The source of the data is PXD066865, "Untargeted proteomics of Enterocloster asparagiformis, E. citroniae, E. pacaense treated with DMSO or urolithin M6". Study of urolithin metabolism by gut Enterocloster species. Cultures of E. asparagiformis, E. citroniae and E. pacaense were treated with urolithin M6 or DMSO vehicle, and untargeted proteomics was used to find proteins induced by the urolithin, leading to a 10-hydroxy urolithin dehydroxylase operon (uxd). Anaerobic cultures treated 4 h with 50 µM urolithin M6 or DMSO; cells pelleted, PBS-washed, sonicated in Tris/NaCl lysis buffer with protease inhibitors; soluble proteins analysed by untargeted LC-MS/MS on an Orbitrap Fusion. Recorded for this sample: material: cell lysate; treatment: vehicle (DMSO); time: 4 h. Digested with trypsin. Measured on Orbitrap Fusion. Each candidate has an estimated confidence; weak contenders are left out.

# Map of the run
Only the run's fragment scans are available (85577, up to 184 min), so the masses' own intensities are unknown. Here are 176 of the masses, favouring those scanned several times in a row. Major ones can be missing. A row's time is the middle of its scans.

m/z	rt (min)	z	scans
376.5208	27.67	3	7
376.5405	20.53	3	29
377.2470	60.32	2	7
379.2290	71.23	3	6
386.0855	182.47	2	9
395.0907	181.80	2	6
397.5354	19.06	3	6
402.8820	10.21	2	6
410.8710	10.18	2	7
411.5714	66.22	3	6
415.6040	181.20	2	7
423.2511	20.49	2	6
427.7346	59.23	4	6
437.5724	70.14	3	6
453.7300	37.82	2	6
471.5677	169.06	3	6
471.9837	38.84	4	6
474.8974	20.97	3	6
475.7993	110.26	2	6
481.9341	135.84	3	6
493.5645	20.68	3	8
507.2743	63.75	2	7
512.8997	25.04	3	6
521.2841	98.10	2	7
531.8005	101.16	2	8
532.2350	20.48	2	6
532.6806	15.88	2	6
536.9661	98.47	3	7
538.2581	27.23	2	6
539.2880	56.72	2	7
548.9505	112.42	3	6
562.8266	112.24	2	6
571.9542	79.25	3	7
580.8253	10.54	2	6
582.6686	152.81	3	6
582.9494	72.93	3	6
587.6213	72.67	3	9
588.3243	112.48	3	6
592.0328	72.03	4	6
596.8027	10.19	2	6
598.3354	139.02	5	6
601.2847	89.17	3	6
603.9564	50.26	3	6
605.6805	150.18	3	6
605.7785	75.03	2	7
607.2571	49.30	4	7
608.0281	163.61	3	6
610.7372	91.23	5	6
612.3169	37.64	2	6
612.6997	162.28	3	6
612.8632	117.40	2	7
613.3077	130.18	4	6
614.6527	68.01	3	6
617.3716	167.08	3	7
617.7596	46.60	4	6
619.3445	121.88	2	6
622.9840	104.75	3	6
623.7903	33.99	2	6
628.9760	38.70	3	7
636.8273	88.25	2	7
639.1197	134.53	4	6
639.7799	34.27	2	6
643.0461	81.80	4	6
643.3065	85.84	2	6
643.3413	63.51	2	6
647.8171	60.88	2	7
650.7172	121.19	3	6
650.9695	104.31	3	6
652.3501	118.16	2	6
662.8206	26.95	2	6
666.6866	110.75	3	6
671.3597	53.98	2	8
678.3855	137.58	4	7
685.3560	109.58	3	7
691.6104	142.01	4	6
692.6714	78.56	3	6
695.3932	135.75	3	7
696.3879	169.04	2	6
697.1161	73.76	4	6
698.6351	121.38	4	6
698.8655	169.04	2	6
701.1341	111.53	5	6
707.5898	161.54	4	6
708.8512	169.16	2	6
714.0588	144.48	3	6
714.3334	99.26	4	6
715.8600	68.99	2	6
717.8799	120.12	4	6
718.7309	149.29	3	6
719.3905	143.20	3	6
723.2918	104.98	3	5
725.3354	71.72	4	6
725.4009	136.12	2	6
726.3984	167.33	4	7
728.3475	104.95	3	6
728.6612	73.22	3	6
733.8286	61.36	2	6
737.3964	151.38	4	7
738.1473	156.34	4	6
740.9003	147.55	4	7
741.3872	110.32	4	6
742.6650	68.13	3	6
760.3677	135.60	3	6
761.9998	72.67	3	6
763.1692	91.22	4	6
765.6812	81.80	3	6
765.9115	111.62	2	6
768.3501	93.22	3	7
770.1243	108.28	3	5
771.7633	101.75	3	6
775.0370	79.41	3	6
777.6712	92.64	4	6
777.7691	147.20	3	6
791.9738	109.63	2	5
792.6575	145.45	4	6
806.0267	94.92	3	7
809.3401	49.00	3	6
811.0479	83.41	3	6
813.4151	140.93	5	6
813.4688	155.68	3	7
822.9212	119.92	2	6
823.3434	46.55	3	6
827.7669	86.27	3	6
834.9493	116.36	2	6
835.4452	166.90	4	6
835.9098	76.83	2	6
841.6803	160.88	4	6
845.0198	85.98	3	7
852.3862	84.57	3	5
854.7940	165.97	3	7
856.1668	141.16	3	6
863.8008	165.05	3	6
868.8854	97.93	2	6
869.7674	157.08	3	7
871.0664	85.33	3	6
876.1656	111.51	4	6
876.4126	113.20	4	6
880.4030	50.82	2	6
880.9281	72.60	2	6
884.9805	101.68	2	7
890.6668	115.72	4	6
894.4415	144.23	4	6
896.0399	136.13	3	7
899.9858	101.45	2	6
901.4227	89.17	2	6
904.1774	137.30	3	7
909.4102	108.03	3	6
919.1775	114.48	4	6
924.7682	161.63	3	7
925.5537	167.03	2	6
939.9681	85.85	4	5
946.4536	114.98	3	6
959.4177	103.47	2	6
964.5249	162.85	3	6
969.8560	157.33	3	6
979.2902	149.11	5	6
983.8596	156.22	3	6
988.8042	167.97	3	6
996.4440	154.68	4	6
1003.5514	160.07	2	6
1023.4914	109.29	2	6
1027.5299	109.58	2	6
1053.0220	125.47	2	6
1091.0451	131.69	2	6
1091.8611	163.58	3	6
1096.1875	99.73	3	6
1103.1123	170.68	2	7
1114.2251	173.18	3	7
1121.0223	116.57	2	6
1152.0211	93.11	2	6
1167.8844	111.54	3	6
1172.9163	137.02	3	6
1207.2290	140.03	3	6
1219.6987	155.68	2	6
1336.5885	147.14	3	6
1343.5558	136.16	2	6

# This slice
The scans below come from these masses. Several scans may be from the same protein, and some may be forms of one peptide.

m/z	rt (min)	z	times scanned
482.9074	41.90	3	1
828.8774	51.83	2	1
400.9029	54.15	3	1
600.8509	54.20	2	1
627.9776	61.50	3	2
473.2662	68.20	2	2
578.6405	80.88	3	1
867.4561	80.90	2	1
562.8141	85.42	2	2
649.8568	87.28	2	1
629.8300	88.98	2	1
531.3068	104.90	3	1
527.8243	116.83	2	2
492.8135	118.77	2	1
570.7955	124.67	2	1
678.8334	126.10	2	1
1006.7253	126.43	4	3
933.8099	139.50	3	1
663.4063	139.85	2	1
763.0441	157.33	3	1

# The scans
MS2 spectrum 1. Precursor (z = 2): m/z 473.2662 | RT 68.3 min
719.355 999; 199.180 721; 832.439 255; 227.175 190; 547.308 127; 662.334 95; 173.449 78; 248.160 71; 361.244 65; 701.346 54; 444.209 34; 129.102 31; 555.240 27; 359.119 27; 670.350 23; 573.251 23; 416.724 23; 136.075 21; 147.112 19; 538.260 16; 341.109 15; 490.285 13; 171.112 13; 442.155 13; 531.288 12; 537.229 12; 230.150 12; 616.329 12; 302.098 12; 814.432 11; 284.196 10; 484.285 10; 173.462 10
Assignment: IIGEVTADK
Match confidence: leaning
From: GMP synthase [glutamine-hydrolyzing] (guaA, A0ABV1D092, Enterocloster hominis), if the peptide is right
Fragment assignments: 129.10 y1-H2O, 147.11 y1, 171.11 internal-IG, 199.18 a2, 227.18 b2, 284.20 b3, 416.72 y8++, 662.33 y6, 701.35 y7-H2O, 719.36 y7, 814.43 y8-H2O, 832.44 y8

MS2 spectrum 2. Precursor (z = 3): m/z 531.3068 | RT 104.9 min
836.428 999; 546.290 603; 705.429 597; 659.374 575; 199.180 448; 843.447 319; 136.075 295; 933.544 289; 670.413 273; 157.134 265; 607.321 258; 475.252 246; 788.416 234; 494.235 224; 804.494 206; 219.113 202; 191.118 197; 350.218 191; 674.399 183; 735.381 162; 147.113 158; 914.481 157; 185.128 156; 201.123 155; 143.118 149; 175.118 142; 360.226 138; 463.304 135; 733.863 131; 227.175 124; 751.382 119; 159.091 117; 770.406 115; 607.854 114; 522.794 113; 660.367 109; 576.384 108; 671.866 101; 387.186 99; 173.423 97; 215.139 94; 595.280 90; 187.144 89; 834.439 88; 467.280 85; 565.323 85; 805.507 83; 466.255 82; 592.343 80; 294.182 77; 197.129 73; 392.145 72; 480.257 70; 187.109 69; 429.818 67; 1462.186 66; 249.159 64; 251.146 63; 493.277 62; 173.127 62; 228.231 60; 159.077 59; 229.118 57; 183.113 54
Assignment: VIHILEVELADNVK
Match confidence: confident
From: Polyphosphate kinase (ppk, C0DAU8, [Clostridium] asparagiforme)
Fragment assignments: 147.11 y1, 350.22 b3, 360.23 y3, 463.30 b4, 467.28 b8++, 475.25 y4, 493.28 internal-HILE, 546.29 y5, 576.38 b5, 607.85 b11-H2O++, 659.37 y6, 705.43 b6, 770.41 y7-H2O, 788.42 y7, 804.49 b7, 933.54 b8

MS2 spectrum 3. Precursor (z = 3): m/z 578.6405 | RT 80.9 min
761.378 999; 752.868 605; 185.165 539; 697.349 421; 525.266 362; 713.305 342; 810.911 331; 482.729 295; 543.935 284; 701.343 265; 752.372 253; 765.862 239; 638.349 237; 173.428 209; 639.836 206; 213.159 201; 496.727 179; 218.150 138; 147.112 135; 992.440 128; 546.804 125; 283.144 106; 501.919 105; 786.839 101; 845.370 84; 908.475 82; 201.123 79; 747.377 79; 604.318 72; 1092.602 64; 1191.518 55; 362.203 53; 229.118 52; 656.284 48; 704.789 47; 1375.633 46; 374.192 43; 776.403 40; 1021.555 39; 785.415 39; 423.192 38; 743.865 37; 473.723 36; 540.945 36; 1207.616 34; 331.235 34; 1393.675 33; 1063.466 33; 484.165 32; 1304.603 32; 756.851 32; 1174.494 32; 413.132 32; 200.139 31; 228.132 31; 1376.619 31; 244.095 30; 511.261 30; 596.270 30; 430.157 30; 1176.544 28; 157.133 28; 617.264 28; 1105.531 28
Assignment: IVQDADAIYREEIAK
Match confidence: confident
From: GMP synthase [glutamine-hydrolyzing] (guaA, A0ABV1D092, Enterocloster hominis)
Fragment assignments: 147.11 y1, 185.17 a2, 200.14 y2-H2O, 201.12 y2-NH3, 213.16 b2, 218.15 y2, 228.13 internal-VQ, 331.24 y3, 430.16 internal-QDAD, 540.95 y14+++, 546.80 y9++, 604.32 y10++, 639.84 y11++, 697.35 y12++, 752.37 y13-H2O++, 752.87 y13-NH3++, 761.38 y13++, 810.91 y14++, 908.48 y7, 1021.56 y8, 1092.60 y9

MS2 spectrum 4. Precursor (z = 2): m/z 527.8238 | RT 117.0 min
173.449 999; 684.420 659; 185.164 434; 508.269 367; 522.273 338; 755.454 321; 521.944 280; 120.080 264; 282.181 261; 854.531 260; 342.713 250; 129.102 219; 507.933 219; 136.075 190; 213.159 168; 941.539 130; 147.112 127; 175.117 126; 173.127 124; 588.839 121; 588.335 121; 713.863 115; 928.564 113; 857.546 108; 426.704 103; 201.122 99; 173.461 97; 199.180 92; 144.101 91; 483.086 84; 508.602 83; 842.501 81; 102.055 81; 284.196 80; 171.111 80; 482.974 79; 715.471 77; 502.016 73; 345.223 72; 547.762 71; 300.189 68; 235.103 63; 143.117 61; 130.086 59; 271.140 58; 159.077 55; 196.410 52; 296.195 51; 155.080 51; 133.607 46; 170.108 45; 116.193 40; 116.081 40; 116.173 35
Assignment: LSVAPLWLR
Match confidence: confident
From: Polyphosphate kinase (ppk, C0DAU8, [Clostridium] asparagiforme)
Fragment assignments: 173.13 a2, 175.12 y1, 201.12 b2, 282.18 b3-H2O, 300.19 b3, 342.71 y5++, 684.42 y5, 755.45 y6, 854.53 y7, 941.54 y8

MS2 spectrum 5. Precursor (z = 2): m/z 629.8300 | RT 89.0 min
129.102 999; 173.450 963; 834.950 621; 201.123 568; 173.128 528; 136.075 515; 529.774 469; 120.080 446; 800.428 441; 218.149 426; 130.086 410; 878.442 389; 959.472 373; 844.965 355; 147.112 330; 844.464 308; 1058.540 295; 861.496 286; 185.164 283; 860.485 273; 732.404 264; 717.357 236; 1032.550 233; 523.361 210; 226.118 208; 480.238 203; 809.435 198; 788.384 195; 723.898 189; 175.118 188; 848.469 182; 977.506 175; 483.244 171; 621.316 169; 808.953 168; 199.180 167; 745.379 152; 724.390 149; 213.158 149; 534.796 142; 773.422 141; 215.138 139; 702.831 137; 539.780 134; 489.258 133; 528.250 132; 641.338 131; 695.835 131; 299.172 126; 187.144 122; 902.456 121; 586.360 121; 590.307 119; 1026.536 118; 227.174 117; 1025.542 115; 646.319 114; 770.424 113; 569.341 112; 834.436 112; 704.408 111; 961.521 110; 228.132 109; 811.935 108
Assignment: SIVGNFLEHSR
Match confidence: confident
From: Polyphosphate kinase (ppk, C0DAU8, [Clostridium] asparagiforme)
Fragment assignments: 120.08 Imm-F, 173.13 a2, 175.12 y1, 201.12 b2, 480.24 y8++, 528.25 y4, 529.77 y9++, 621.32 precursor-NH3++, 641.34 y5, 902.46 y7, 959.47 y8, 1058.54 y9
Another precursor seems to contribute: RLGLEYKPQPIAWDAK, 3+, precursor 629.02. Ions: 147.11 y1, 218.15 y2, 569.34 b5, 732.40 b6, 800.43 y7, 1025.54 y9

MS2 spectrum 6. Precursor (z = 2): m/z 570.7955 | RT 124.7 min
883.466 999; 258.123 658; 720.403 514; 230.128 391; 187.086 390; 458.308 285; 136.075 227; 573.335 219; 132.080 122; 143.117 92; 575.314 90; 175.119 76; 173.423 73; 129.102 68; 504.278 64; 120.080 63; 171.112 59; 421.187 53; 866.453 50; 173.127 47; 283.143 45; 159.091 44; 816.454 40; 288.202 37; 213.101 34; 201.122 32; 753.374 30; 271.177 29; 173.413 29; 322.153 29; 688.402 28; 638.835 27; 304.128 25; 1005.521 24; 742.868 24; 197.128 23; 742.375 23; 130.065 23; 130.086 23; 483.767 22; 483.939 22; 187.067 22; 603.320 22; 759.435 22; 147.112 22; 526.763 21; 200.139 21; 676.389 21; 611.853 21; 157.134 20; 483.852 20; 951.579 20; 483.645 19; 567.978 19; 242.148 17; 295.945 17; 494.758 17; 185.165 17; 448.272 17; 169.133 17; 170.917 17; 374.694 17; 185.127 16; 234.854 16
Assignment: AWYFDGILR
Match confidence: confident
From: 5-methylthioribose kinase (mtnK, A0A3E2V577, Enterocloster citroniae)
Fragment assignments: 120.08 Imm-F, 136.08 Imm-Y, 159.09 Imm-W, 175.12 y1, 230.13 a2, 258.12 b2, 271.18 y2-NH3, 288.20 y2, 421.19 b3, 458.31 y4, 526.76 y8-NH3++, 573.34 y5, 720.40 y6, 883.47 y7
Another precursor seems to contribute: GIVGGALLGGVGAIAGAASAK, 3+, precursor 570.67. Ions: 147.11 y1, 171.11 b2, 504.28 y6, 575.31 y7, 688.40 y8, 759.44 y9, 816.45 y10

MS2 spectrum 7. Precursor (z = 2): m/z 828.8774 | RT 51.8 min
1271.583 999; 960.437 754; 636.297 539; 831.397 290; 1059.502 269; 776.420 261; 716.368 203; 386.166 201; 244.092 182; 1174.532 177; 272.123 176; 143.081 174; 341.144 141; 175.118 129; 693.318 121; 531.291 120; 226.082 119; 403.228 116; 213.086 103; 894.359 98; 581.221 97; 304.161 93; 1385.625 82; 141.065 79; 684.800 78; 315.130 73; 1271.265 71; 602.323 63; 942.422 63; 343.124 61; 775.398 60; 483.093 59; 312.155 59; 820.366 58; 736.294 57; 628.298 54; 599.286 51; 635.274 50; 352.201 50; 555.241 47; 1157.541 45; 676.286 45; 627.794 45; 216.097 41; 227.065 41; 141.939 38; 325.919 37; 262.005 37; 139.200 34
Assignment: AAENPDVEDNAQVER
Match confidence: confident
From: Polyphosphate kinase (ppk, C0DAU8, [Clostridium] asparagiforme)
Fragment assignments: 143.08 b2, 175.12 y1, 213.09 internal-PD, 216.10 internal-EN-CO, 226.08 internal-EN-H2O, 244.09 internal-EN, 272.12 b3, 304.16 y2, 312.16 internal-PDV, 315.13 internal-AEN, 341.14 internal-ENP, 386.17 b4, 403.23 y3, 531.29 y4, 581.22 b6-NH3, 602.32 y5, 636.30 y11++, 684.80 y12-NH3++, 693.32 y12++, 716.37 y6, 820.37 precursor-NH3++, 831.40 y7, 942.42 y8-H2O, 960.44 y8, 1059.50 y9, 1174.53 y10, 1271.58 y11, 1385.63 y12

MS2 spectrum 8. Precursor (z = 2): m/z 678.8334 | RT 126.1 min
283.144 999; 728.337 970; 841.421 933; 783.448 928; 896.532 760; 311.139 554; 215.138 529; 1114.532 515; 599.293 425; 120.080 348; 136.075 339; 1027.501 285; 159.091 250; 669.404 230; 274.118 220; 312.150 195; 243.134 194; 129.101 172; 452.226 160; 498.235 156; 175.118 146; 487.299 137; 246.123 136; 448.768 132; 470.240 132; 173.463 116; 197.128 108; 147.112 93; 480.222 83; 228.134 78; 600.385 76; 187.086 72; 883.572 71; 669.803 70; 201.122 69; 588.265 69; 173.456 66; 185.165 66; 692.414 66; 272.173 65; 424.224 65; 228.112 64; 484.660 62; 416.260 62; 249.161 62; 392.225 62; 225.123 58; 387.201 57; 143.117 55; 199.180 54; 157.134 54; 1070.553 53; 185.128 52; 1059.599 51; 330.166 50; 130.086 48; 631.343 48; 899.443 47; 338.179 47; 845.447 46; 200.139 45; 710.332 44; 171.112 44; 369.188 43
Assignment: ELSWLEFNYR
Match confidence: confident
From: Polyphosphate kinase (ppk, C0DAU8, [Clostridium] asparagiforme)
Fragment assignments: 120.08 Imm-F, 136.08 Imm-Y, 159.09 Imm-W, 175.12 y1, 201.12 internal-LS, 215.14 a2, 225.12 b2-H2O, 243.13 b2, 246.12 internal-SW-CO, 274.12 internal-SW, 330.17 b3, 338.18 y2, 387.20 internal-LSW, 452.23 y3, 498.24 b4-H2O, 599.29 y4, 710.33 y5-H2O, 728.34 y5, 841.42 y6, 1027.50 y7, 1114.53 y8

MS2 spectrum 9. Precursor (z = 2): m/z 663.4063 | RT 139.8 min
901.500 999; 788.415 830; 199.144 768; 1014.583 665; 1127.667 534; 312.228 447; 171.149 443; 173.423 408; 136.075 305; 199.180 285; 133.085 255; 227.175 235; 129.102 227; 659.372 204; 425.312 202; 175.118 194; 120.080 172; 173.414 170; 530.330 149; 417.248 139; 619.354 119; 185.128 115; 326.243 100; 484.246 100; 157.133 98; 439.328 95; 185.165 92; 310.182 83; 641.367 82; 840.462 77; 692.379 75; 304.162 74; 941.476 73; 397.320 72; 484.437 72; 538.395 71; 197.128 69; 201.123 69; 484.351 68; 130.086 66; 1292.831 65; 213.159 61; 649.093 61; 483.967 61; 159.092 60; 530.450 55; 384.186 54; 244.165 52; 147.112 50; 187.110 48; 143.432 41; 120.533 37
Assignment: VVILLEEIIER
Match confidence: confident
From: Polyphosphate kinase (ppk, C0DAU8, [Clostridium] asparagiforme)
Fragment assignments: 171.15 a2, 175.12 y1, 185.17 internal-VI-CO, 199.14 b2, 199.18 internal-IL-CO, 213.16 internal-VI, 227.18 internal-IL, 304.16 y2, 312.23 b3, 326.24 internal-VIL, 397.32 a4, 417.25 y3, 425.31 b4, 439.33 internal-VILL, 530.33 y4, 538.40 b5, 641.37 y5-H2O, 659.37 y5, 788.42 y6, 901.50 y7, 1014.58 y8, 1127.67 y9

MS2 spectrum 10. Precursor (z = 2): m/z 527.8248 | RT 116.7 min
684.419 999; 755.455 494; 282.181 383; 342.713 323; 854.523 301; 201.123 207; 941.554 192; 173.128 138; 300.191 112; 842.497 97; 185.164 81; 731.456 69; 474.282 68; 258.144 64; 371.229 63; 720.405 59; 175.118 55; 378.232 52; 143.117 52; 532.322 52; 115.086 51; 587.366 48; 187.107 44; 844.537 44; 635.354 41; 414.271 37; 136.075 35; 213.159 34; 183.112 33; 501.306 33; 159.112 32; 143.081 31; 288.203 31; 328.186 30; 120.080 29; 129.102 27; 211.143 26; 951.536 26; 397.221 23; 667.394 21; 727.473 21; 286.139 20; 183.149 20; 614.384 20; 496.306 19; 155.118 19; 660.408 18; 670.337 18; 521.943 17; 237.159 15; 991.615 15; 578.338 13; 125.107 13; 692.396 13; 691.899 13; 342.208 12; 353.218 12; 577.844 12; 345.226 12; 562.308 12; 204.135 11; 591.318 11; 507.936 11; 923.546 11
Same precursor as scan 4 and at about the same time. Shared peaks include that scan's b2, b3, y1, y5, y5++, y6, y7 and y8.
Assignment: LSVAPLWLR
Match confidence: confident
From: Polyphosphate kinase (ppk, C0DAU8, [Clostridium] asparagiforme)
Fragment assignments: 159.11 internal-SV-CO, 173.13 a2, 175.12 y1, 183.11 b2-H2O, 183.15 internal-PL-CO, 187.11 internal-SV, 201.12 b2, 211.14 internal-PL, 258.14 internal-SVA, 282.18 b3-H2O, 288.20 y2, 300.19 b3, 342.71 y5++, 353.22 b4-H2O, 371.23 b4, 378.23 y6++, 397.22 internal-PLW, 474.28 y3, 587.37 y4, 667.39 y5-NH3, 684.42 y5, 755.46 y6, 854.52 y7, 923.55 y8-H2O, 941.55 y8
Another precursor seems to contribute: VLDLLSPIGK, 2+, precursor 527.83. Ions: 204.14 y2, 213.16 b2, 328.19 b3, 414.27 y4, 501.31 y5, 614.38 y6, 727.47 y7, 842.50 y8

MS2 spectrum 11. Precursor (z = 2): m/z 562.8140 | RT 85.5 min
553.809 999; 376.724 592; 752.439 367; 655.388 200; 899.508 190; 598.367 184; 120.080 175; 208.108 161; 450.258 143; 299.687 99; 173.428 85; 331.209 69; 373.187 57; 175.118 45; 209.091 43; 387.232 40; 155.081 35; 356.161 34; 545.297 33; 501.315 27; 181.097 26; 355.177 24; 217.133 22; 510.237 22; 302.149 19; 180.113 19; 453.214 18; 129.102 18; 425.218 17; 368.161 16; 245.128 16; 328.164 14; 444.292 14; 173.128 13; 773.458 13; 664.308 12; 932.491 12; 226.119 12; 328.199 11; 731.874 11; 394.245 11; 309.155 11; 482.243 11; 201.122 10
Assignment: QPFPGPGLGVR
Match confidence: confident
From: GMP synthase [glutamine-hydrolyzing] (guaA, A0ABV1D092, Enterocloster hominis)
Fragment assignments: 120.08 Imm-F, 155.08 internal-PG, 175.12 y1, 208.11 b2-H2O, 209.09 b2-NH3, 217.13 internal-PF-CO, 226.12 b2, 245.13 internal-PF, 299.69 y6++, 302.15 internal-FPG, 309.16 internal-PGPG, 328.20 y7++, 331.21 y3, 355.18 b3-H2O, 356.16 b3-NH3, 373.19 b3, 376.72 y8++, 444.29 y4, 450.26 y9++, 453.21 b4-NH3, 501.32 y5, 510.24 b5-NH3, 553.81 precursor-H2O++, 598.37 y6, 655.39 y7, 664.31 b7-NH3, 752.44 y8, 899.51 y9, 932.49 b10-H2O

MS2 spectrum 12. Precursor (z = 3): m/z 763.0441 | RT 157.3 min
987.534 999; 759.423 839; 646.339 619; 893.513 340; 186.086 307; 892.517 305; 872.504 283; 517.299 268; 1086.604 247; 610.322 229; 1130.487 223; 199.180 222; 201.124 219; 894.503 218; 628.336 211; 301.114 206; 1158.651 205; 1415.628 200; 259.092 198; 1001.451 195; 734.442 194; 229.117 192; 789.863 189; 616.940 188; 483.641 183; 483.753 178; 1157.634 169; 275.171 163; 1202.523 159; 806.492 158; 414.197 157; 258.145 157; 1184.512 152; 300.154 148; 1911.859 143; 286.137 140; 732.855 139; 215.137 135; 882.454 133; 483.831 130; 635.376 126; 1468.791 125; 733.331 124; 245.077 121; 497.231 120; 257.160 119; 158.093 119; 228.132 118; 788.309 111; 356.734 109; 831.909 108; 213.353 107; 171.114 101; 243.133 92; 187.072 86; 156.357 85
Assignment: NADLTIDEEEAVDLLEEIQK
Match confidence: confident
From: Polyphosphate kinase (ppk, C0DAU8, [Clostridium] asparagiforme)
Fragment assignments: 158.09 a2, 171.11 internal-AV, 186.09 b2, 187.07 internal-AD, 201.12 internal-DL-CO, 215.14 internal-LT, 229.12 internal-DL, 243.13 internal-LE, 245.08 internal-DE, 257.16 y2-H2O, 258.15 y2-NH3, 259.09 internal-EE, 275.17 y2, 286.14 internal-AVD, 300.15 internal-ADL, 301.11 b3, 414.20 b4, 497.23 b5-H2O, 517.30 y4, 610.32 b6-H2O, 628.34 b6, 646.34 y5, 759.42 y6, 872.50 y7, 987.53 y8, 1001.45 b9, 1086.60 y9, 1130.49 b10, 1157.63 y10, 1184.51 b11-NH3, 1415.63 b13

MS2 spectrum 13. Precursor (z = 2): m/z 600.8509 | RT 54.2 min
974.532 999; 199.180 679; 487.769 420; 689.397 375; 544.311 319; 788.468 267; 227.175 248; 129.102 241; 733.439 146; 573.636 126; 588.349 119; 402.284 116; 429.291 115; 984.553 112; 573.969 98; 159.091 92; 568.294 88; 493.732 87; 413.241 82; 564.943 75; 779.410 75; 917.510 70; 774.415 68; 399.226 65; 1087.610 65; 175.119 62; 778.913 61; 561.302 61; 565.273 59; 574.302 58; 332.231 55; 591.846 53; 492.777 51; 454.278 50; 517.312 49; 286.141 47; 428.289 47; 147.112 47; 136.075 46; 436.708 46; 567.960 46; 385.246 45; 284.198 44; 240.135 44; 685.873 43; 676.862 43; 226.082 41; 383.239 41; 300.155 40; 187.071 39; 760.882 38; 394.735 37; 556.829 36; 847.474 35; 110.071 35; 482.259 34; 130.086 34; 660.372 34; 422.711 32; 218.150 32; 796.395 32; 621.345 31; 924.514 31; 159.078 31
Assignment: IIGEVTADKVR
Match confidence: confident
From: GMP synthase [glutamine-hydrolyzing] (guaA, A0ABV1D092, Enterocloster hominis)
Fragment assignments: 159.08 internal-GE-CO, 175.12 y1, 187.07 internal-GE, 199.18 a2, 227.18 b2, 284.20 b3, 286.14 internal-GEV, 300.16 internal-IGE, 385.25 a4, 394.74 y7++, 399.23 internal-IGEV, 402.28 y3, 413.24 b4, 487.77 y9++, 517.31 y4, 544.31 y10++, 588.35 y5, 591.85 precursor-H2O++, 689.40 y6, 788.47 y7, 917.51 y8, 974.53 y9, 1087.61 y10

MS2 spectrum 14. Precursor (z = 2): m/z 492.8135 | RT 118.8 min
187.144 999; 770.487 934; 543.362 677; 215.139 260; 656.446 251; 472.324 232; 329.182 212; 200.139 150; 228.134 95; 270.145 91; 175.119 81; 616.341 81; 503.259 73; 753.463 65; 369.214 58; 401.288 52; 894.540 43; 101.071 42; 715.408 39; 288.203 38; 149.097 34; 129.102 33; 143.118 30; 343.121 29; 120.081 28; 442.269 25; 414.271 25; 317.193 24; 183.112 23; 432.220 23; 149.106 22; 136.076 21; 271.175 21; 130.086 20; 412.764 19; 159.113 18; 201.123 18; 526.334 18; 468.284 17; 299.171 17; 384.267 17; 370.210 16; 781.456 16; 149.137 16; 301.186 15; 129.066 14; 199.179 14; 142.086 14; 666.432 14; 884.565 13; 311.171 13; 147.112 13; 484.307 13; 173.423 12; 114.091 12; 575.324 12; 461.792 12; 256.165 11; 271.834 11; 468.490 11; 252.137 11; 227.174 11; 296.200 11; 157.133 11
Assignment: TLNIAALLR
Match confidence: confident
From: Polyphosphate kinase (ppk, C0DAU8, [Clostridium] asparagiforme)
Fragment assignments: 175.12 y1, 187.14 a2, 199.18 internal-LL-CO, 200.14 internal-LN-CO, 215.14 b2, 227.17 internal-LL, 228.13 internal-LN, 256.17 internal-IAA, 271.18 y2-NH3, 288.20 y2, 299.17 internal-NIA, 301.19 a3, 311.17 b3-H2O, 329.18 b3, 370.21 internal-NIAA, 401.29 y3, 414.27 a4, 442.27 b4, 472.32 y4, 526.33 y5-NH3, 543.36 y5, 656.45 y6, 753.46 y7-NH3, 770.49 y7

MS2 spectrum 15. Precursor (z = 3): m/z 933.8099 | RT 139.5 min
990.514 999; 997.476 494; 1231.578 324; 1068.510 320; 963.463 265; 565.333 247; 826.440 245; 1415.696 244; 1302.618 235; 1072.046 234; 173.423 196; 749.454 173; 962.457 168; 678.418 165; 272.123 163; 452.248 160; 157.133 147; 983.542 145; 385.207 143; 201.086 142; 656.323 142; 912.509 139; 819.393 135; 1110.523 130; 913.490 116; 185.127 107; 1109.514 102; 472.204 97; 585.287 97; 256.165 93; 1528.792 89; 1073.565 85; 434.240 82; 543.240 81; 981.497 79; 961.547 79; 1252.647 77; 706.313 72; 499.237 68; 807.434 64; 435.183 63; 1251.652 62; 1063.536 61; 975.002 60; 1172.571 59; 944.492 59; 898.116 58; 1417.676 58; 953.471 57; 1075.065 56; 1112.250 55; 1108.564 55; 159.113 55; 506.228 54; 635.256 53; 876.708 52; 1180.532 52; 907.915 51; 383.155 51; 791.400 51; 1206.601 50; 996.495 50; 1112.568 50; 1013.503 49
Assignment: not identified

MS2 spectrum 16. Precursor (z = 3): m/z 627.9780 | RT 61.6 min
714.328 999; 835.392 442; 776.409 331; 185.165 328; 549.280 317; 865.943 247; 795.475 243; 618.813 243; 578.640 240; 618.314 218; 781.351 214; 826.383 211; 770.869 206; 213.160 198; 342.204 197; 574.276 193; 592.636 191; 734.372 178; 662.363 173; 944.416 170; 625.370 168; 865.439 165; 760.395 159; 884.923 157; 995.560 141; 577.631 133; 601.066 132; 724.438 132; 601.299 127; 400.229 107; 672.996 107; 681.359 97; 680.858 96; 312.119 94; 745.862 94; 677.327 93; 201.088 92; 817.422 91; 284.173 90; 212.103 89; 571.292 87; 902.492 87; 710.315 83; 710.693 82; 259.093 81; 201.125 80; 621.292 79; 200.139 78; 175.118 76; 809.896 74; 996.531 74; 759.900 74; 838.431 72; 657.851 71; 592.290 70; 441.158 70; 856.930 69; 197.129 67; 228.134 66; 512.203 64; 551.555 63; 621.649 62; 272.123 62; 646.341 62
Assignment: IVELPEEKDEEGNPQR
Match confidence: confident
From: Polyphosphate kinase (ppk, C0DAU8, [Clostridium] asparagiforme)
Fragment assignments: 175.12 y1, 185.17 a2, 213.16 b2, 342.20 b3, 400.23 y3, 571.29 y5, 714.33 y12++, 770.87 y13++, 826.38 y14-H2O++, 835.39 y14++, 884.92 y15++, 944.42 y8

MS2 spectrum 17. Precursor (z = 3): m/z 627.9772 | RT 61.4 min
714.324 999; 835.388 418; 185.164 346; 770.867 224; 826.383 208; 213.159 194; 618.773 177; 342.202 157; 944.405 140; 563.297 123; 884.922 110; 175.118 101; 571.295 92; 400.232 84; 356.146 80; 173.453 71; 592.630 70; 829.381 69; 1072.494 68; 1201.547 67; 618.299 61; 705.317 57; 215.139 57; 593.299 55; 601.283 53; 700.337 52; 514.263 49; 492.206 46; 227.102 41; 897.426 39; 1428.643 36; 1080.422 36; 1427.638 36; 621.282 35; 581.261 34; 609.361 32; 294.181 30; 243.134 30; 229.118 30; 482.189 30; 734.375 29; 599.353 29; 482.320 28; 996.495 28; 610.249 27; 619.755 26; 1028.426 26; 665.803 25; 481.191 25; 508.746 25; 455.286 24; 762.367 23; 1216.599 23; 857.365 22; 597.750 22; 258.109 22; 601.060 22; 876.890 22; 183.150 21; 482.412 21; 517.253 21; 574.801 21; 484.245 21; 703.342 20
The same precursor as scan 16 and at about the same time. The peaks in common include scan 16's y1, y3, y5, y8, y12++, y13++, y14++ and y15++.
Assignment: IVELPEEKDEEGNPQR
Match confidence: confident
From: Polyphosphate kinase (ppk, C0DAU8, [Clostridium] asparagiforme)
Fragment assignments: 175.12 y1, 185.16 a2, 213.16 b2, 215.14 internal-EL-CO, 227.10 internal-PE, 229.12 internal-VE, 243.13 internal-EL, 342.20 b3, 356.15 internal-PEE, 400.23 y3, 455.29 b4, 571.30 y5, 601.28 y10++, 665.80 y11++, 700.34 y6, 705.32 y12-H2O++, 714.32 y12++, 770.87 y13++, 826.38 y14-H2O++, 829.38 y7, 835.39 y14++, 884.92 y15++, 944.41 y8, 1072.49 y9, 1201.55 y10, 1427.64 y12, 1428.64 y12 iso1
Another precursor seems to contribute: QEVYLESETR, 2+, precursor 627.30. Ions: 258.11 b2, 621.28 y5, 762.37 b6, 897.43 y7, 996.50 y8

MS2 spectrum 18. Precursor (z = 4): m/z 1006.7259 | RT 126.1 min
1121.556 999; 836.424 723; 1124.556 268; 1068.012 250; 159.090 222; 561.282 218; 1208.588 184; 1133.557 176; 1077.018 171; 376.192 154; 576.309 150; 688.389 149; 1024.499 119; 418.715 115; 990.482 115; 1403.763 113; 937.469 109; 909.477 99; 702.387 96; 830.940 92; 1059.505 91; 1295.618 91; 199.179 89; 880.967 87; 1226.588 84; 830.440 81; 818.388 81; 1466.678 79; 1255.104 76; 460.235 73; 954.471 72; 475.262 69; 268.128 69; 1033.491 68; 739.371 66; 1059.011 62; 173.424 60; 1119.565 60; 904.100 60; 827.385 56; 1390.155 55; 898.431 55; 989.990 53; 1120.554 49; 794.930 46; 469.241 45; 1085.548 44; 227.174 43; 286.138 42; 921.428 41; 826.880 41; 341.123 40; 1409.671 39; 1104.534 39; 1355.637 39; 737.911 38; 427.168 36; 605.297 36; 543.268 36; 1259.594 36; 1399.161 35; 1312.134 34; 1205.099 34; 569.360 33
Assignment: none found

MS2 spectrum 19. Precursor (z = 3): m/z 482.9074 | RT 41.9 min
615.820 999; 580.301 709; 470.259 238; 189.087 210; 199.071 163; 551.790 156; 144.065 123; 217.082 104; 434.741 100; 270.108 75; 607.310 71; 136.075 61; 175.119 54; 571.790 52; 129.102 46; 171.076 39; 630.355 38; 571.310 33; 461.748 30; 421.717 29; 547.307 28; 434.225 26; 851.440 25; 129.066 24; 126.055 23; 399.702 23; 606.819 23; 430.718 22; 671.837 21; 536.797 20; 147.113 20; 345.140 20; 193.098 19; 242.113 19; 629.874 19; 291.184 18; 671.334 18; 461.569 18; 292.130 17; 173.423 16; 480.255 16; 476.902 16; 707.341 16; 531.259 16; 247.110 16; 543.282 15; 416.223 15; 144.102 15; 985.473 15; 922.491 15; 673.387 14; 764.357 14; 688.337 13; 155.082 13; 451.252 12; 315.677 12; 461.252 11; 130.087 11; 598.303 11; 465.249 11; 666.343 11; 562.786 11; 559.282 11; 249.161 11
Assignment: DTAGYAGTELHRR
Match confidence: confident
From: 5-methylthioribose kinase (mtnK, A0A3E2V577, Enterocloster citroniae)
Fragment assignments: 129.07 internal-AG, 136.08 Imm-Y, 175.12 y1, 189.09 a2, 199.07 b2-H2O, 217.08 b2, 270.11 b3-H2O, 291.18 y4++, 292.13 internal-AGY, 345.14 b4, 434.74 y7++, 451.25 y3-NH3, 461.25 y8-H2O++, 461.75 y8-NH3++, 470.26 y8++, 476.90 precursor-H2O+++, 543.28 y9-NH3++, 551.79 y9++, 571.79 y10-NH3++, 580.30 y10++, 606.82 y11-H2O++, 607.31 y11-NH3++, 615.82 y11++, 666.34 y12++, 851.44 y7-NH3, 922.49 y8-NH3

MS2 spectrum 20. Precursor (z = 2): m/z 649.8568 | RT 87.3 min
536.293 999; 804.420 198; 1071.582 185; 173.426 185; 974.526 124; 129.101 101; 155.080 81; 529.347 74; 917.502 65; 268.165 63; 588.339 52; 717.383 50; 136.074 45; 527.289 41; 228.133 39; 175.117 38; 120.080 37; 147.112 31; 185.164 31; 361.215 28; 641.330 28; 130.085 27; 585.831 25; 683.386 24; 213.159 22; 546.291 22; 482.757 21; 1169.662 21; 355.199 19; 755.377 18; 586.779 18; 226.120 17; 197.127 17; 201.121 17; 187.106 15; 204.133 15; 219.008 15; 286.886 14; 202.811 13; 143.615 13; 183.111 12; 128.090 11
Assignment: AGVPGLSENISVR
Match confidence: confident
From: Polyphosphate kinase (ppk, C0DAU8, [Clostridium] asparagiforme)
Fragment assignments: 155.08 internal-PG, 175.12 y1, 183.11 internal-LS-H2O, 187.11 internal-SV, 197.13 internal-VP, 201.12 internal-LS, 228.13 b3, 268.17 internal-PGL, 355.20 internal-PGLS, 361.22 y3, 527.29 y10-H2O++, 536.29 y10++, 585.83 y11++, 588.34 y5, 717.38 y6, 804.42 y7, 917.50 y8, 974.53 y9, 1071.58 y10

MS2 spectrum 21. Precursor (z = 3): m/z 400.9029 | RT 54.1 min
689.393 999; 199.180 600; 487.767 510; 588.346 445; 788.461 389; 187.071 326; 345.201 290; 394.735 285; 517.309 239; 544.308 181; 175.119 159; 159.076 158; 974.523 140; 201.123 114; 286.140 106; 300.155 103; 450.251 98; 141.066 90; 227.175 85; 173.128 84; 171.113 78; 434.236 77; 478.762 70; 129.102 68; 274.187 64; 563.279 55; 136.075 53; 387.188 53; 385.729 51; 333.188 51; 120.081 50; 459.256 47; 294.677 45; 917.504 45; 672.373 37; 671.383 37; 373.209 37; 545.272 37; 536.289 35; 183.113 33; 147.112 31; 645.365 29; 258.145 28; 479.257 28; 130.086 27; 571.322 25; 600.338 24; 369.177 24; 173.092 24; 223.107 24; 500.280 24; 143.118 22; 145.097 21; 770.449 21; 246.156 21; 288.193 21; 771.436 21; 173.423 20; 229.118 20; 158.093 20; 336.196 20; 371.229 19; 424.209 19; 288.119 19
Same neutral mass as scan 13, at another charge and at about the same time. The peaks in common include that scan's y5, y6, y7, y7++, y8, y9, y9++ and y10++.
Assignment: IIGEVTADKVR
Match confidence: confident
From: GMP synthase [glutamine-hydrolyzing] (guaA, A0ABV1D092, Enterocloster hominis)
Fragment assignments: 143.12 internal-IG-CO, 145.10 internal-TA-CO, 158.09 y1-NH3, 159.08 internal-GE-CO, 171.11 internal-IG, 173.09 internal-TA, 173.13 internal-VT-CO, 175.12 y1, 183.11 internal-VT-H2O, 187.07 internal-GE, 199.18 a2, 201.12 internal-VT, 227.18 b2, 229.12 internal-EV, 274.19 y2, 286.14 internal-GEV, 288.12 internal-TAD, 294.68 y5++, 300.16 internal-IGE, 336.20 y6-H2O++, 345.20 y6++, 385.73 y7-H2O++, 387.19 internal-GEVT, 394.74 y7++, 450.25 y8-H2O++, 459.26 y8++, 478.76 y9-H2O++, 479.26 y9-NH3++, 487.77 y9++, 500.28 y4-NH3, 517.31 y4, 544.31 y10++, 571.32 y5-NH3, 588.35 y5, 671.38 y6-H2O, 672.37 y6-NH3, 689.39 y6, 770.45 y7-H2O, 771.44 y7-NH3, 788.46 y7, 917.50 y8, 974.52 y9

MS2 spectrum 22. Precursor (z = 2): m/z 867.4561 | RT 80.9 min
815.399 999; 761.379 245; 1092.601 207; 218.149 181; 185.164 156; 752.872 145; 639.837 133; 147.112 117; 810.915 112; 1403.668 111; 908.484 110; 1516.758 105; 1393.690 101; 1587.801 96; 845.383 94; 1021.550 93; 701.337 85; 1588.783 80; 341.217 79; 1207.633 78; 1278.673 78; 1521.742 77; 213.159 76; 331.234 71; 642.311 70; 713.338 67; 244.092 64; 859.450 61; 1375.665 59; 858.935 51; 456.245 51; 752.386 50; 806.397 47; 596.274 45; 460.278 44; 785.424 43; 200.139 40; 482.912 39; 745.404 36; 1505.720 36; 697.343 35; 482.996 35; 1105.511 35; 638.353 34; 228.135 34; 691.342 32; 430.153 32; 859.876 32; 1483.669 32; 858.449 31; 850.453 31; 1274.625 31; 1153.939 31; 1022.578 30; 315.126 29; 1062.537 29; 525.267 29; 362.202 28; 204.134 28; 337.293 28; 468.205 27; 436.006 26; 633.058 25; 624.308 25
The same neutral mass as scan 3, in a different charge state and at about the same time. Recurring here: that scan's y3, y7, y8, y9, y11++, y12++, y13++ and y14++.
Assignment: IVQDADAIYREEIAK
Match confidence: confident
From: GMP synthase [glutamine-hydrolyzing] (guaA, A0ABV1D092, Enterocloster hominis)
Fragment assignments: 147.11 y1, 185.16 a2, 200.14 y2-H2O, 213.16 b2, 218.15 y2, 228.14 internal-VQ, 244.09 internal-QD, 331.23 y3, 341.22 b3, 430.15 internal-QDAD, 456.25 b4, 460.28 y4, 624.31 b6-H2O, 639.84 y11++, 642.31 b6, 697.34 y12++, 713.34 b7, 752.39 y13-H2O++, 752.87 y13-NH3++, 761.38 y13++, 810.92 y14++, 858.45 precursor-H2O++, 858.94 precursor-NH3++, 908.48 y7, 1021.55 y8, 1092.60 y9, 1207.63 y10, 1274.63 b11, 1278.67 y11, 1375.67 y12-H2O, 1393.69 y12, 1403.67 b12, 1516.76 b13, 1521.74 y13, 1587.80 b14

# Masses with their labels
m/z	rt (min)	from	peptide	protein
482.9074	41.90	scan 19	DTAGYAGTELHRR	mtnK
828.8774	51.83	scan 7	AAENPDVEDNAQVER	ppk
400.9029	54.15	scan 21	IIGEVTADKVR	guaA
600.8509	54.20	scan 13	IIGEVTADKVR	guaA
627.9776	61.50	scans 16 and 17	IVELPEEKDEEGNPQR	ppk
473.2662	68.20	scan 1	IIGEVTADK (uncertain)	guaA, if the peptide is right
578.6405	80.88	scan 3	IVQDADAIYREEIAK	guaA
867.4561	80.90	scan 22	IVQDADAIYREEIAK	guaA
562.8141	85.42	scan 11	QPFPGPGLGVR	guaA
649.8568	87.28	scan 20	AGVPGLSENISVR	ppk
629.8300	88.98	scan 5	SIVGNFLEHSR	ppk
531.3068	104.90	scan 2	VIHILEVELADNVK	ppk
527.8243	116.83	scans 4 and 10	LSVAPLWLR	ppk
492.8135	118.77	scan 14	TLNIAALLR	ppk
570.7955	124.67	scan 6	AWYFDGILR	mtnK
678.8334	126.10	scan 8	ELSWLEFNYR	ppk
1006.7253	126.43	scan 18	no label	-
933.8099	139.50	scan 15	no label	-
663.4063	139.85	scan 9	VVILLEEIIER	ppk
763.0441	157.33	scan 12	NADLTIDEEEAVDLLEEIQK	ppk

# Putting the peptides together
- Scans 2, 4, 5, 7, 8, 9, 10, 12, 14, 16, 17 and 20: 10 peptides of Polyphosphate kinase (ppk, C0DAU8, [Clostridium] asparagiforme). These scans cover residues 35-49, 178-187, 324-332, 356-382, 404-423, 675-683, 743-766 and 809-822 of its 879 residues.
- Scans 3, 11, 13, 21 and 22: 3 peptides of GMP synthase [glutamine-hydrolyzing] (guaA, A0ABV1D092, Enterocloster hominis). These scans cover residues 389-425 of its 513 residues. Scan 1 may belong here too.
- Scans 6 and 19: 2 peptides of 5-methylthioribose kinase (mtnK, A0A3E2V577, Enterocloster citroniae). These scans cover residues 325-346 of its 407 residues.